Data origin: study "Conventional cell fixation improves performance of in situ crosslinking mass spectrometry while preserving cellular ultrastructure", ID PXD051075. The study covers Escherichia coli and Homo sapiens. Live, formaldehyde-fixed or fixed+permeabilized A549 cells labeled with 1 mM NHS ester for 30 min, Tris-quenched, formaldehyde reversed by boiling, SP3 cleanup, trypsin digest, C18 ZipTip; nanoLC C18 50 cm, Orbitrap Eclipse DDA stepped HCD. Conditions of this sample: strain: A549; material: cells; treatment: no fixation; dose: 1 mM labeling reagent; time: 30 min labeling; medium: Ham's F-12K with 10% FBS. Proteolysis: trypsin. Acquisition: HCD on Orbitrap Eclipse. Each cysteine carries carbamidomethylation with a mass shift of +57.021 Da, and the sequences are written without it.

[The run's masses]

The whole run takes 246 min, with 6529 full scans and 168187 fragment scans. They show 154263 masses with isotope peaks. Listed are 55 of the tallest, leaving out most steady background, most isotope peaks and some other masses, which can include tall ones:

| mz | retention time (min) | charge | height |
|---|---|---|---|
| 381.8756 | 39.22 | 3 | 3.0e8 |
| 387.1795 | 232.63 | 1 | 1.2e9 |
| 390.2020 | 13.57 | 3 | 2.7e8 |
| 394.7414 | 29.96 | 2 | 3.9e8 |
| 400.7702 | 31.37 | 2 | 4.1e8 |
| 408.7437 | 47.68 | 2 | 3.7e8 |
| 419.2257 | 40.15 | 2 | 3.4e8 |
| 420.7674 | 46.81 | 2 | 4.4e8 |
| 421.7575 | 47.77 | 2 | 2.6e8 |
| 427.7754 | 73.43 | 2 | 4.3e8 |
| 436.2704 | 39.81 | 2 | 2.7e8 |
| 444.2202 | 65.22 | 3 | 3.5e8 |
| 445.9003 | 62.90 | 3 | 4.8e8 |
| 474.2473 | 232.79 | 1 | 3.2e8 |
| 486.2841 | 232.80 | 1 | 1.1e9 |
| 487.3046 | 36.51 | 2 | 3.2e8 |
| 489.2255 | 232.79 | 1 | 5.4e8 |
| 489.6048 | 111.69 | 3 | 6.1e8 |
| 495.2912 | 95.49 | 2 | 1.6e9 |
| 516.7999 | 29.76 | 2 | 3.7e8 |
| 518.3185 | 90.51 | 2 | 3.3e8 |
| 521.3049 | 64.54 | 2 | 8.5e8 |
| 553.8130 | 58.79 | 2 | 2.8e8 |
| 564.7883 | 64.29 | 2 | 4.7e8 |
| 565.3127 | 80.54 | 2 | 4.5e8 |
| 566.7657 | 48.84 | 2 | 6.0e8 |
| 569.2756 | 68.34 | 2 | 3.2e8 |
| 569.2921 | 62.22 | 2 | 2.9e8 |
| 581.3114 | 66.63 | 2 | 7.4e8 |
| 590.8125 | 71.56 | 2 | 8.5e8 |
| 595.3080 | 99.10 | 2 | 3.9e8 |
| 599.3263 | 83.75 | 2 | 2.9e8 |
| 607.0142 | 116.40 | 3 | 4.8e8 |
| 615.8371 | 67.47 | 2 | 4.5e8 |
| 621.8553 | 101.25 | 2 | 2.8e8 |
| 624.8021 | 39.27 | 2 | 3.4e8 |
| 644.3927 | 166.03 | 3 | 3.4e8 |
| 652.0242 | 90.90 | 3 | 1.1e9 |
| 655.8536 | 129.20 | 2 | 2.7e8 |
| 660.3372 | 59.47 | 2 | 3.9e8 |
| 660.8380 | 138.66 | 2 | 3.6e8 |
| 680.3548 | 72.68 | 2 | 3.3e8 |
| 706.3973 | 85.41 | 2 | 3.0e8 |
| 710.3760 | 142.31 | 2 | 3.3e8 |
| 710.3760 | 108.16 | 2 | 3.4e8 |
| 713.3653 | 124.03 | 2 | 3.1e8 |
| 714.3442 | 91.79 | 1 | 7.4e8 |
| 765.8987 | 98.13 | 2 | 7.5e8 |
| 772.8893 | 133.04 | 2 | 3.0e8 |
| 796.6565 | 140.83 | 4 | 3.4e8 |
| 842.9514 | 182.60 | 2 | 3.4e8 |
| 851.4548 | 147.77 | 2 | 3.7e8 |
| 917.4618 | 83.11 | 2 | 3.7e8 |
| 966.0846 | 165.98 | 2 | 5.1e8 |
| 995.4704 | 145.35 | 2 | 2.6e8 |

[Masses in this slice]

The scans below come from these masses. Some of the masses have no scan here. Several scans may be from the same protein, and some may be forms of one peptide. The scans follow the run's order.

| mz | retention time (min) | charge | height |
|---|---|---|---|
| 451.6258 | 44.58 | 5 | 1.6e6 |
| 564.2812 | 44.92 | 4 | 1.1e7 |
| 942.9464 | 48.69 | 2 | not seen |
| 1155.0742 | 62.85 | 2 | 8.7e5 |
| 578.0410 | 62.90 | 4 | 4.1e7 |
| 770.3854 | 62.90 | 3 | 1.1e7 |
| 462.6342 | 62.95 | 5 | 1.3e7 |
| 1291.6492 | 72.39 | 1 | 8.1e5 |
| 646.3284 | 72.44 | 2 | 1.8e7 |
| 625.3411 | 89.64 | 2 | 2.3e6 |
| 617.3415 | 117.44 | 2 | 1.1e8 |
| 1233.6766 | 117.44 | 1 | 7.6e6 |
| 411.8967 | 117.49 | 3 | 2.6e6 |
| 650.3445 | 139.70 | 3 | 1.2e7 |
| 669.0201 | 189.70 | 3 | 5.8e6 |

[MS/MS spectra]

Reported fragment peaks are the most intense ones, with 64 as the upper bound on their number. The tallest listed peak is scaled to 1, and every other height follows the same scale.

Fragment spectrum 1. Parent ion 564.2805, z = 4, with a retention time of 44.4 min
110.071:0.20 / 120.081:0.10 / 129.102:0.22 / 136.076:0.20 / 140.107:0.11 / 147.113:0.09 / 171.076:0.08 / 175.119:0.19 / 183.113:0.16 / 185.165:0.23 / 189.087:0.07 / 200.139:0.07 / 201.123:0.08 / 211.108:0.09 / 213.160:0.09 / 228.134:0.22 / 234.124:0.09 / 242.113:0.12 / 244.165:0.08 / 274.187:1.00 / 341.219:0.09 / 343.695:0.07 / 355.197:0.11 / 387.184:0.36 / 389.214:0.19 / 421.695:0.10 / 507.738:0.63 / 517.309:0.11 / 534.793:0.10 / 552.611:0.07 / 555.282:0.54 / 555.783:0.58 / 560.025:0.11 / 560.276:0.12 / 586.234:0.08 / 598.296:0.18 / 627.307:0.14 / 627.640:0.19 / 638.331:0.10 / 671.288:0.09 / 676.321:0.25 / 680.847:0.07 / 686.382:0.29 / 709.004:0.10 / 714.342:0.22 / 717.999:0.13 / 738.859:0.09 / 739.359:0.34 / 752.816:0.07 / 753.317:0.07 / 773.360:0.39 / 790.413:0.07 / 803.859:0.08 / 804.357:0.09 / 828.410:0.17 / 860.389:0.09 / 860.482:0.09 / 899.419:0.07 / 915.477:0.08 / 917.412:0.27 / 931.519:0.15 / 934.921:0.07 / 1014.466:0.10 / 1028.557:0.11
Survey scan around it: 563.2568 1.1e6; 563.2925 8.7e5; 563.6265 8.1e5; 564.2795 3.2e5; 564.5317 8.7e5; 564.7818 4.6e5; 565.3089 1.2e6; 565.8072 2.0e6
First choice: LNFSHGTHEYHAETIKN[Deamidated]VR (confident, 99%)
From: Pyruvate kinase PKM (PKM, P14618)
Fragment ions:
110.071  H immonium
120.081  F immonium
136.076  Y immonium
175.119  y1
200.139  a2
211.108  b2-NH3
228.134  b2
274.187  y2
389.214  y3
517.309  y4
534.793  y9^2
552.611  y14^3
560.025  p-NH3^4
560.276  p-NH3^4+i
598.296  y15^3
627.307  y16^3
627.640  y16^3+i
680.847  y11^2
714.342  y18^3
803.859  b14-H2O^2
804.357  b14-H2O^2+i
828.410  y14^2
860.389  b15-H2O^2
860.482  y7
931.519  y8

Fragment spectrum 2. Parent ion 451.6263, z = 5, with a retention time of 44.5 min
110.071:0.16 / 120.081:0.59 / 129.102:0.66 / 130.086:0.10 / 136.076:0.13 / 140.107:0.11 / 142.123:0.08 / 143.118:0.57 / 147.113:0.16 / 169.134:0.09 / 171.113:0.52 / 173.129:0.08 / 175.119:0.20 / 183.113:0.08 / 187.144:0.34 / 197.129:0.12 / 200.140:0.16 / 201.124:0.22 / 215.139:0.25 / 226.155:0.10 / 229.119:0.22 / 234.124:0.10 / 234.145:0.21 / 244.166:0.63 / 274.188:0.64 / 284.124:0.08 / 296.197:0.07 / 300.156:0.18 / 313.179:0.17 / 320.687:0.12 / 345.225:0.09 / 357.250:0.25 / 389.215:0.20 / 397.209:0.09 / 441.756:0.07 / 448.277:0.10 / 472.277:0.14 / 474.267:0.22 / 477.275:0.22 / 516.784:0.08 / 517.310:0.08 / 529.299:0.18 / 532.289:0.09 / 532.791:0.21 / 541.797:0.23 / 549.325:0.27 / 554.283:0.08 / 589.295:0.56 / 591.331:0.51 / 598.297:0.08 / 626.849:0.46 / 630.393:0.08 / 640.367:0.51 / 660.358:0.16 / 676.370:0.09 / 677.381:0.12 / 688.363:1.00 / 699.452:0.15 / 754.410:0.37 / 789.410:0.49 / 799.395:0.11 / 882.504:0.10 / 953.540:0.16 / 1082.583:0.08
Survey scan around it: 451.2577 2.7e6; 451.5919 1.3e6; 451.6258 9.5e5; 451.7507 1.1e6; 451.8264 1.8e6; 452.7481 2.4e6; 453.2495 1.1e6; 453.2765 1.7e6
Same neutral mass as scan 1, at another charge and at about the same time. Shared peaks include scan 1's y1, y2, y3, y4 and y15^3.
First choice: LNFSHGTHEYHAETIKN[Deamidated]VR (leaning, 80%)
From: Pyruvate kinase PKM (PKM, P14618), if the peptide is right
Fragment ions:
110.071  H immonium
120.081  F immonium
136.076  Y immonium
175.119  y1
200.140  a2
274.188  y2
389.215  y3
517.310  y4
598.297  y15^3
630.393  y5

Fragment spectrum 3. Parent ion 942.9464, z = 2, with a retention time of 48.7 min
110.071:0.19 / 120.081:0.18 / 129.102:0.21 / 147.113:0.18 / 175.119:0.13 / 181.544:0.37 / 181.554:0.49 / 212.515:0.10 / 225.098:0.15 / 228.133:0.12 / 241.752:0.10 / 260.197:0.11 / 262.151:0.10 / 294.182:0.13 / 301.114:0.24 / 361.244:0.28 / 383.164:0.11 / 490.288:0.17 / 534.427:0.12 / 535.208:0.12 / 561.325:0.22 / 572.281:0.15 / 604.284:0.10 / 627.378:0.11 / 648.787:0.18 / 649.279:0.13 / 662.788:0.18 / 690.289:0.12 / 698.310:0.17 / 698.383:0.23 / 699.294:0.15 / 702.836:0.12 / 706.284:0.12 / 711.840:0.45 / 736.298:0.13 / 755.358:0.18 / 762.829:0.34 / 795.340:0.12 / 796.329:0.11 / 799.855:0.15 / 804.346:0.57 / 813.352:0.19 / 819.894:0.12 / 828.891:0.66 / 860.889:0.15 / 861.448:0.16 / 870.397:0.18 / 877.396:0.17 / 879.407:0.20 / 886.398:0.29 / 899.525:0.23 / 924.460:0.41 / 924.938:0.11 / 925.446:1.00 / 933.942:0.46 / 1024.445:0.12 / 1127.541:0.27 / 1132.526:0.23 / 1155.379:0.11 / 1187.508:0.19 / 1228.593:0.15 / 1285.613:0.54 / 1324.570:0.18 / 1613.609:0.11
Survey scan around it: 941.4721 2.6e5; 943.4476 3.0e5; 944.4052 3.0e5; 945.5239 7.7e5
First choice: LN[Deamidated]FSHGTHEYHAETIK (confident, 99%)
From: Pyruvate kinase PKM (PKM, P14618)
Fragment ions:
110.071  H immonium
120.081  F immonium
129.102  y1-H2O
147.113  y1
225.098  int. SH
260.197  y2
361.244  y3
383.164  int. SHGT
490.288  y4
561.325  y5
662.788  b11^2
698.310  b12^2
698.383  y6
702.836  y12-H2O^2
711.840  y12^2
755.358  y13^2
762.829  b13^2
804.346  b14-H2O^2
813.352  b14^2
819.894  y14-H2O^2
828.891  y14^2
860.889  b15-H2O^2
861.448  y7
877.396  b8-H2O
886.398  y15^2
933.942  p-H2O^2
1024.445  b9
1127.541  y9
1187.508  b10
1228.593  y10
1285.613  y11
1324.570  b11

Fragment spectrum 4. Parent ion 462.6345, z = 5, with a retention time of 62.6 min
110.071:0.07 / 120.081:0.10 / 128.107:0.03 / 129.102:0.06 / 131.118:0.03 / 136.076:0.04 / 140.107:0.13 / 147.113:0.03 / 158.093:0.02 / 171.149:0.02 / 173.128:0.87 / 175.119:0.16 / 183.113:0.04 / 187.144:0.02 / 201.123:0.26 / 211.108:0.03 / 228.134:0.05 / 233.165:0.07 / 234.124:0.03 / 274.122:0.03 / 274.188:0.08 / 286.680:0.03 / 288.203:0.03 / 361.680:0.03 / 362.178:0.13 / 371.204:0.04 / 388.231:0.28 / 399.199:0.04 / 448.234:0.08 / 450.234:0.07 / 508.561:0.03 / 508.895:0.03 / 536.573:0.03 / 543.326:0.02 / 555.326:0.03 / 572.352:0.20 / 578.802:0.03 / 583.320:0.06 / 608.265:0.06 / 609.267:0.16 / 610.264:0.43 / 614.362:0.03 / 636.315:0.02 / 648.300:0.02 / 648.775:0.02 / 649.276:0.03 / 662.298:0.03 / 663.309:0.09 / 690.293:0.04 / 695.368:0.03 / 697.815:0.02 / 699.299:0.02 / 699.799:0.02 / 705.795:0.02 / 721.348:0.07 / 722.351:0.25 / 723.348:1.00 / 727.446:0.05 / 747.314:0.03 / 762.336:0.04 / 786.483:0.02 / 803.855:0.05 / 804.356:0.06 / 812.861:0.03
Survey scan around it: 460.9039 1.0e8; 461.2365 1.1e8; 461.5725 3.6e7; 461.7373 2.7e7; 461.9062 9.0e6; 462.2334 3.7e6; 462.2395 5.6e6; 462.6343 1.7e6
Relative to scan 1, this peptide measures about 55.04 Da heavier. Shared peaks include scan 1's b2, y1 and y2. Shifted by that mass: that scan's y4 to 572.352.
First choice: LNFSHGTHEYHAETIK[Propionyl]NVR (fairly confident, 90%)
From: Pyruvate kinase PKM (PKM, P14618)
Fragment ions:
110.071  H immonium
120.081  F immonium
136.076  Y immonium
158.093  y1-NH3
175.119  y1
211.108  b2-NH3
228.134  b2
274.188  y2
286.680  y4^2
371.204  y3-NH3
388.231  y3
508.561  b13^3
508.895  b13^3+i
555.326  y4-NH3
572.352  y4
662.298  b11^2
697.815  b12^2
762.336  b13^2
786.483  y6
803.855  b14-H2O^2
804.356  b14-H2O^2+i
812.861  b14^2

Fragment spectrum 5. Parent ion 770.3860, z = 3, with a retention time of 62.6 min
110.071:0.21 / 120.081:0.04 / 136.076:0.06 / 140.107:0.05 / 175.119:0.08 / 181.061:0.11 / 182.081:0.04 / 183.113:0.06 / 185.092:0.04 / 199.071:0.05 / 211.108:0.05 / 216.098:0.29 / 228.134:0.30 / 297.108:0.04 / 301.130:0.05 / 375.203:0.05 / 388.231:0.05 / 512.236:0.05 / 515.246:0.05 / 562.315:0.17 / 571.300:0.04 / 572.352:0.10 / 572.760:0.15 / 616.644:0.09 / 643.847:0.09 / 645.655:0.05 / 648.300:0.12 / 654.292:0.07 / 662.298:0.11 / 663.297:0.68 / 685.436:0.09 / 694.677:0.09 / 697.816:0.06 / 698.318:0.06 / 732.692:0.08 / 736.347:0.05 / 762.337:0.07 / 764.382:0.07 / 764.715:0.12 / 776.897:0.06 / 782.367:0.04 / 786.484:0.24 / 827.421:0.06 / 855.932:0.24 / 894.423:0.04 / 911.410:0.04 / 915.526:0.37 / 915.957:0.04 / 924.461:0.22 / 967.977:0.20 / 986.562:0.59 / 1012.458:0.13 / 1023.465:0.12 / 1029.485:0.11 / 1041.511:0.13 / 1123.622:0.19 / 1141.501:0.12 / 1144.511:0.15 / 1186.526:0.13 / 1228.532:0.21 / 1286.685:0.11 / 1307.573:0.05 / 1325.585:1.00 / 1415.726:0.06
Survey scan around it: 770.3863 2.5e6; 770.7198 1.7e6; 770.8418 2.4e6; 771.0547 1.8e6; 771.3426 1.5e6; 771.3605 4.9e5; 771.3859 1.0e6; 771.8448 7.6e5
The same neutral mass as scan 4, in a different charge state and at about the same time. Shared peaks include scan 4's b2, b11^2, b12^2, b13^2, y1, y3, y4 and y6.
First choice: LNFSHGTHEYHAETIK[Propionyl]NVR (fairly confident, 90%)
From: Pyruvate kinase PKM (PKM, P14618)
Fragment ions:
110.071  H immonium
120.081  F immonium
136.076  Y immonium
175.119  y1
211.108  b2-NH3
228.134  b2
301.130  int. YH
375.203  b3
388.231  y3
512.236  b9^2
562.315  y9^2
572.352  y4
643.847  y10^2
645.655  y16^3
662.298  b11^2
685.436  y5
694.677  y17^3
697.816  b12^2
698.318  b12^2+i
732.692  y18^3
762.337  b13^2
764.382  p-H2O^3
764.715  p-NH3^3
776.897  y12^2
786.484  y6
827.421  y13^2
855.932  y14^2
894.423  b8
915.526  y7
924.461  y15^2
967.977  y16^2
986.562  y8
1023.465  b9
1041.511  y17^2
1123.622  y9
1186.526  b10
1286.685  y10
1415.726  y11

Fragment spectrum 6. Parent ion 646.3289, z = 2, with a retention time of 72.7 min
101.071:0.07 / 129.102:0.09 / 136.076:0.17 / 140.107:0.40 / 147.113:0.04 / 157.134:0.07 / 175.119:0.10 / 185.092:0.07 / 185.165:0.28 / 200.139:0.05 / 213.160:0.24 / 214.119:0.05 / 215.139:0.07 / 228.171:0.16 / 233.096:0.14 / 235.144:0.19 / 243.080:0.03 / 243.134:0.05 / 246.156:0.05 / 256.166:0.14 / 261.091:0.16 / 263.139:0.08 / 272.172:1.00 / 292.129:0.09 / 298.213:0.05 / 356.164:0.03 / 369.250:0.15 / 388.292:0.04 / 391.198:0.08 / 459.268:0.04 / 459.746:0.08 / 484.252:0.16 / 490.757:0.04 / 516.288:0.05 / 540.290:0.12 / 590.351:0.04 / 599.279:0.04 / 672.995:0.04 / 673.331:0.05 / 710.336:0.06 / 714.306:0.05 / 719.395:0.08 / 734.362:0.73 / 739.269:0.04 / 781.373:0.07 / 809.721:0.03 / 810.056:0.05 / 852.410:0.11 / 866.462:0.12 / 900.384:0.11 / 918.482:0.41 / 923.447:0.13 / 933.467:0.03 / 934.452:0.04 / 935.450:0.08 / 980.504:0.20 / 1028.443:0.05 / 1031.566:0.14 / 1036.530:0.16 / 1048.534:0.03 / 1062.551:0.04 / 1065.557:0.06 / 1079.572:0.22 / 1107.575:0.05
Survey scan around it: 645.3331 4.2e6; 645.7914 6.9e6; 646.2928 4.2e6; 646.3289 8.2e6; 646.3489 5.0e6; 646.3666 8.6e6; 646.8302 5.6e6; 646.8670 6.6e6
First choice: EMIK[Propionyl]SGMNVAR (fairly confident, 90%)
From: Pyruvate kinase PKM (PKM, P14618)
Fragment ions:
175.119  y1
233.096  a2
243.080  b2-H2O
246.156  y2
261.091  b2
356.164  b3-H2O
459.268  y4
459.746  y8^2
516.288  y9^2
540.290  b4-H2O
734.362  y7
918.482  y8
1031.566  y9

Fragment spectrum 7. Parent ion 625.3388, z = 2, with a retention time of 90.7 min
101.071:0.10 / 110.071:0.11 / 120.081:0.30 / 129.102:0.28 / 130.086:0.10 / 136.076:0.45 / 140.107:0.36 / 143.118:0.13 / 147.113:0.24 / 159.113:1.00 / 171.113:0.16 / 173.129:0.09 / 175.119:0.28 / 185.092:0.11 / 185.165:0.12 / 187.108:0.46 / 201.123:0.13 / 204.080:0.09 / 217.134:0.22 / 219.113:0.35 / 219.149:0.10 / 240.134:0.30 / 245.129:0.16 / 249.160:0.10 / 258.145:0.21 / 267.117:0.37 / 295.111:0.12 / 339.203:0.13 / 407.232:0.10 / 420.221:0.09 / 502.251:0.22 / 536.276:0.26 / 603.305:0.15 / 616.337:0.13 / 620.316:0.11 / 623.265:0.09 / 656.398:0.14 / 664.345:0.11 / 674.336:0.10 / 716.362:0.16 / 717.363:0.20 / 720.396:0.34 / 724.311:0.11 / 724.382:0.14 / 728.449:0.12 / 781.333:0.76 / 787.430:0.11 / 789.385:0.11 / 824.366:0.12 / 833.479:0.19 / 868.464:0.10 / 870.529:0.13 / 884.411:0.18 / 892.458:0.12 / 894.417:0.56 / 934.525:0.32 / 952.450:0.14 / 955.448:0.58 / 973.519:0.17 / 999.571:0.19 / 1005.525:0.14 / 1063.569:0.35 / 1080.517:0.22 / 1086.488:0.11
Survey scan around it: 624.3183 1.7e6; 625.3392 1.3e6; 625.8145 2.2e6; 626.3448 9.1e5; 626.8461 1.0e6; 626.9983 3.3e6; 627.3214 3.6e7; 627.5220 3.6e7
First choice: SVETLK[Propionyl]EM[Oxidation]IK (fairly confident, 90%)
From: Pyruvate kinase PKM (PKM, P14618)
Fragment ions:
129.102  y1-H2O
130.086  y1-NH3
147.113  y1
159.113  a2
187.108  b2
407.232  y3
536.276  y4
616.337  p-H2O^2
656.398  y5-CH4SO
720.396  y5
833.479  y6
870.529  y7-CH4SO
934.525  y7
999.571  y8-CH4SO
1063.569  y8

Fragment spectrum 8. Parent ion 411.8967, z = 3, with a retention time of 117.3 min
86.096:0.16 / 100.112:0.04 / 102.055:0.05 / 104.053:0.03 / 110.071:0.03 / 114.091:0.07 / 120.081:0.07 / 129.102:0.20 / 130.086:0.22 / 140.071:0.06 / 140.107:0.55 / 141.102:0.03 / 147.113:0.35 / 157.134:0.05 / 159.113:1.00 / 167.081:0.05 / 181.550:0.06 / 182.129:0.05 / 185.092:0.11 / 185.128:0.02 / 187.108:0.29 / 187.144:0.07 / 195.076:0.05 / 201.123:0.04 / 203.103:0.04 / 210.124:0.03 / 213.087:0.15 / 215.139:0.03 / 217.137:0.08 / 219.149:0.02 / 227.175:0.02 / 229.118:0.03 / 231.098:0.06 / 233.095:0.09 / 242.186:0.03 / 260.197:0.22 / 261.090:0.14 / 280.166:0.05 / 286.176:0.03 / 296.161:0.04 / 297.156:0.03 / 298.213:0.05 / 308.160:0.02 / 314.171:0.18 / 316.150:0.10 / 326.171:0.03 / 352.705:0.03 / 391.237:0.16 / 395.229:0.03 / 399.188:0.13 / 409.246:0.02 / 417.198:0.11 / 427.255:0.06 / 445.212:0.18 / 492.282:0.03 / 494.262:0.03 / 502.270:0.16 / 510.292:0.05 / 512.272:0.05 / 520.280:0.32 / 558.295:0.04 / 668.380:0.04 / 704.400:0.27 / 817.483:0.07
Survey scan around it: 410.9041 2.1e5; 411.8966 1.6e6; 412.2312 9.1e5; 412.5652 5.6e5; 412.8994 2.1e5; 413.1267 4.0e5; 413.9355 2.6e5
Compared with scan 7, the neutral mass is about 15.99 Da lighter. Recurring here: that scan's b2 and y1. Moved by the same mass: that scan's y3 to 391.237, y4 to 520.280, y5 to 704.400, y6 to 817.483.
First choice: SVETLK[Propionyl]EMIK (fairly confident, 90%)
From: Pyruvate kinase PKM (PKM, P14618)
Fragment ions:
86.096  L/I immonium
102.055  E immonium
104.053  M immonium
129.102  y1-H2O
130.086  y1-NH3
147.113  y1
159.113  a2
187.108  b2
187.144  int. TL-CO
201.123  int. VE-CO
203.103  int. ET-CO
213.087  int. ET-H2O
215.139  int. TL
229.118  int. VE
231.098  int. ET
233.095  int. EM-CO
242.186  y2-H2O
260.197  y2
261.090  int. EM
286.176  int. K[Propionyl]E-CO
296.161  int. K[Propionyl]E-H2O
298.213  int. LK[Propionyl]
314.171  int. K[Propionyl]E
316.150  b3
352.705  y5^2
391.237  y3
399.188  b4-H2O
409.246  y6^2
417.198  b4
427.255  int. LK[Propionyl]E
445.212  int. K[Propionyl]EM
502.270  y4-H2O
512.272  b5-H2O
520.280  y4
558.295  int. LK[Propionyl]EM
704.400  y5
817.483  y6

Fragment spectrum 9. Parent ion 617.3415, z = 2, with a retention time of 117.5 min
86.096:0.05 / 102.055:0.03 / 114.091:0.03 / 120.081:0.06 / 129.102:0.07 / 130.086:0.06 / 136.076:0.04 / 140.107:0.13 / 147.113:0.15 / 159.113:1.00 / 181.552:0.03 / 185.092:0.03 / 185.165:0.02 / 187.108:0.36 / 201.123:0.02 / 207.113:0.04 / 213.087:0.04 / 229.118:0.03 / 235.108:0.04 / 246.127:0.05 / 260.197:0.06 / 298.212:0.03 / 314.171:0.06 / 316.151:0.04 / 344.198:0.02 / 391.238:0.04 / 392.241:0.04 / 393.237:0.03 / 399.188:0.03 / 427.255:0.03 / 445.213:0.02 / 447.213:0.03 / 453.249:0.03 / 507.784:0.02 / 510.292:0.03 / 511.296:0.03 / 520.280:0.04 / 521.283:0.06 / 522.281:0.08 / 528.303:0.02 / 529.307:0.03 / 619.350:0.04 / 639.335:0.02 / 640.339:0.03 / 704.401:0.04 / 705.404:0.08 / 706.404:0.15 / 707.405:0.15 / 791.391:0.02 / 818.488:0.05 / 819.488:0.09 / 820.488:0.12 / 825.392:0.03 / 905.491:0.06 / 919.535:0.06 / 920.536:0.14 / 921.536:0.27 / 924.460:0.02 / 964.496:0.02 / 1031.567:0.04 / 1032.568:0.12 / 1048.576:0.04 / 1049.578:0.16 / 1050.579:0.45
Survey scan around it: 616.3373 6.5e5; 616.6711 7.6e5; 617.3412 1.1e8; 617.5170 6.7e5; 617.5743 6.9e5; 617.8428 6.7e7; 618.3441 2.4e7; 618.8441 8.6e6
The same neutral mass as scan 8, at another charge and at about the same time. Shared peaks include scan 8's b2, b3, y1, y2, y3, y4 and y5.
First choice: SVETLK[Propionyl]EMIK (fairly confident, 90%)
From: Pyruvate kinase PKM (PKM, P14618)
Fragment ions:
86.096  L/I immonium
102.055  E immonium
129.102  y1-H2O
130.086  y1-NH3
147.113  y1
159.113  a2
187.108  b2
260.197  y2
316.151  b3
391.238  y3
399.188  b4-H2O
427.255  int. LK[Propionyl]E
445.213  int. K[Propionyl]EM
520.280  y4
528.303  int. ETLK[Propionyl]
704.401  y5

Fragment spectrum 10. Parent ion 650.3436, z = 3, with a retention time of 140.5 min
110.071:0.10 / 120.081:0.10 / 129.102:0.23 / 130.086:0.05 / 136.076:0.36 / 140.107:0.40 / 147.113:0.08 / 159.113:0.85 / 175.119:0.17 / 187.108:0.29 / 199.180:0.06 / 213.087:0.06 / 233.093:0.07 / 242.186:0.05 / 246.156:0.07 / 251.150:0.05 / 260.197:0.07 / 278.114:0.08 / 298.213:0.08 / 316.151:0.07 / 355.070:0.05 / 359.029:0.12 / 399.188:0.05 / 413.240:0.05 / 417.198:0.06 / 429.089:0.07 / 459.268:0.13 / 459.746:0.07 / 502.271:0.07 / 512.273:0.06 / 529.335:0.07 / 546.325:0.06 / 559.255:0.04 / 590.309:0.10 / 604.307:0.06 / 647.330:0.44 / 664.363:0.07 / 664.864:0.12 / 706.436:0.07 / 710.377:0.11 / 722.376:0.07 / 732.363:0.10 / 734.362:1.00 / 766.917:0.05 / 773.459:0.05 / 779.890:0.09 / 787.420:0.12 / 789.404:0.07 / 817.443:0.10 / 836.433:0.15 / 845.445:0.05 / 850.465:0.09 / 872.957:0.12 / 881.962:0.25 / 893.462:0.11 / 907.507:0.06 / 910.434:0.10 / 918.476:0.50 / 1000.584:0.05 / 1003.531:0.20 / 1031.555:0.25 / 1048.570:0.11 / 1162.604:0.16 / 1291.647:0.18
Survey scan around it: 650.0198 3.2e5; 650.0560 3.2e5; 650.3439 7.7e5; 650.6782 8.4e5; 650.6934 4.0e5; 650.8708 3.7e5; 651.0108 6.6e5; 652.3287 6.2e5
Against scan 6, the neutral mass is about 657.37 Da heavier. Shared peaks include scan 6's y1, y2, y4, y7 and y8^2.
First choice: SVETLKEMIK[Propionyl]SGMNVAR (fairly confident, 90%)
From: Pyruvate kinase PKM (PKM, P14618)
Fragment ions:
159.113  a2
175.119  y1
187.108  b2
242.186  int. LK
246.156  y2
298.213  int. IK[Propionyl]
316.151  b3
399.188  b4-H2O
417.198  b4
459.268  y4
459.746  y8^2
502.271  int. LKEM
512.273  b5-H2O
590.309  y5
647.330  y6
710.377  y12^2
734.362  y7
766.917  y13^2
787.420  b7
817.443  y14^2
872.957  y15-H2O^2
881.962  y15^2
1162.604  y10
1291.647  y11

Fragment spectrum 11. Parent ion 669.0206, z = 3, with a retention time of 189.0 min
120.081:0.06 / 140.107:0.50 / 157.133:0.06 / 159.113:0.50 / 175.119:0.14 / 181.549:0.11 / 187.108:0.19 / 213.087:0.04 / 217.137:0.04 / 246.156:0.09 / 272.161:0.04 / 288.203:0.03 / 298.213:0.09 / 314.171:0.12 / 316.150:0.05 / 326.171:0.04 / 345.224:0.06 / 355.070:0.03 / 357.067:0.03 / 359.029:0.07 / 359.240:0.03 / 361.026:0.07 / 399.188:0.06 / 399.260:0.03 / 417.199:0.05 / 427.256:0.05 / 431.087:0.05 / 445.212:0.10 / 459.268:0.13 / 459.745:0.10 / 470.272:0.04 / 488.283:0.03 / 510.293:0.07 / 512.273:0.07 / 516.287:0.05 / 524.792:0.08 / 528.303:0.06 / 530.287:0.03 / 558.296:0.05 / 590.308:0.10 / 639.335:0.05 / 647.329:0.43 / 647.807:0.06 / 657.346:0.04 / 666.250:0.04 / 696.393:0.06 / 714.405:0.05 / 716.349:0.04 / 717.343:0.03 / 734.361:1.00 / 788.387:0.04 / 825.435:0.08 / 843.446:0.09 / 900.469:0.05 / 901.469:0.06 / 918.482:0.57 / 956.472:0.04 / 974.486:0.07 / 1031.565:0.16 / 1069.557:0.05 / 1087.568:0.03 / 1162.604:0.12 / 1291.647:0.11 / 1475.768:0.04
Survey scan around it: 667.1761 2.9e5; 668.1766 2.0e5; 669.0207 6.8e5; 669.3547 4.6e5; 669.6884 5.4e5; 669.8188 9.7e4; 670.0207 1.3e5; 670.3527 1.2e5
Relative to scan 10, the neutral mass is about 56.03 Da heavier. Recurring here: scan 10's y2, y4, y5, y6, y7, y8^2, y10 and y11. Moved by the same mass: that scan's b7 to 843.446.
First choice: SVETLK[Propionyl]EMIK[Propionyl]SGMNVAR (fairly confident, 90%)
From: Pyruvate kinase PKM (PKM, P14618)
Fragment ions:
159.113  a2
175.119  y1
187.108  b2
246.156  y2
272.161  int. K[Propionyl]S
298.213  int. LK[Propionyl]
314.171  int. K[Propionyl]E
316.150  b3
345.224  y3
399.188  b4-H2O
399.260  int. TLK[Propionyl]
417.199  b4
427.256  int. LK[Propionyl]E
445.212  int. K[Propionyl]EM
459.268  y4
459.745  y8^2
512.273  b5-H2O
516.287  y9^2
528.303  int. ETLK[Propionyl]
530.287  b5
558.296  int. LK[Propionyl]EM
590.308  y5
647.329  y6
696.393  b6-H2O
714.405  b6
716.349  y7-H2O
734.361  y7
825.435  b7-H2O
843.446  b7
900.469  y8-H2O
918.482  y8
956.472  b8-H2O
974.486  b8
1031.565  y9
1069.557  b9-H2O
1087.568  b9
1162.604  y10
1291.647  y11
1475.768  y12

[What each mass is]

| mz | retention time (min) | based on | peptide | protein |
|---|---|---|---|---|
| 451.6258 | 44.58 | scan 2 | LNFSHGTHEYHAETIKN[Deamidated]VR (uncertain) | PKM, if the peptide is right |
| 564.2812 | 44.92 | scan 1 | LNFSHGTHEYHAETIKN[Deamidated]VR | PKM |
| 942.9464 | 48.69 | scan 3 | LN[Deamidated]FSHGTHEYHAETIK | PKM |
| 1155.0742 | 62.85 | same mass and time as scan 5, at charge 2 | LNFSHGTHEYHAETIK[Propionyl]NVR | PKM |
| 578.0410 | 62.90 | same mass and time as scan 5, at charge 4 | LNFSHGTHEYHAETIK[Propionyl]NVR | PKM |
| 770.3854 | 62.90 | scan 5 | LNFSHGTHEYHAETIK[Propionyl]NVR | PKM |
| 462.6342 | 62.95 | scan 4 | LNFSHGTHEYHAETIK[Propionyl]NVR | PKM |
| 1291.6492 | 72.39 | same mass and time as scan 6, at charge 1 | EMIK[Propionyl]SGMNVAR | PKM |
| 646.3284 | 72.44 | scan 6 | EMIK[Propionyl]SGMNVAR | PKM |
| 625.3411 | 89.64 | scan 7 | SVETLK[Propionyl]EM[Oxidation]IK | PKM |
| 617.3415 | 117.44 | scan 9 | SVETLK[Propionyl]EMIK | PKM |
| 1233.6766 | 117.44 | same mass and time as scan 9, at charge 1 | SVETLK[Propionyl]EMIK | PKM |
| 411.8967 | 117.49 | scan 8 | SVETLK[Propionyl]EMIK | PKM |
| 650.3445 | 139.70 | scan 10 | SVETLKEMIK[Propionyl]SGMNVAR | PKM |
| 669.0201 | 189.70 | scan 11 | SVETLK[Propionyl]EMIK[Propionyl]SGMNVAR | PKM |

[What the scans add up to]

- Scans 1, 3, 4, 5, 6, 7, 8, 9, 10 and 11: 5 peptides of Pyruvate kinase PKM (PKM, P14618). These scans cover residues 57-92 of its 531 residues. Scan 2 may belong here too.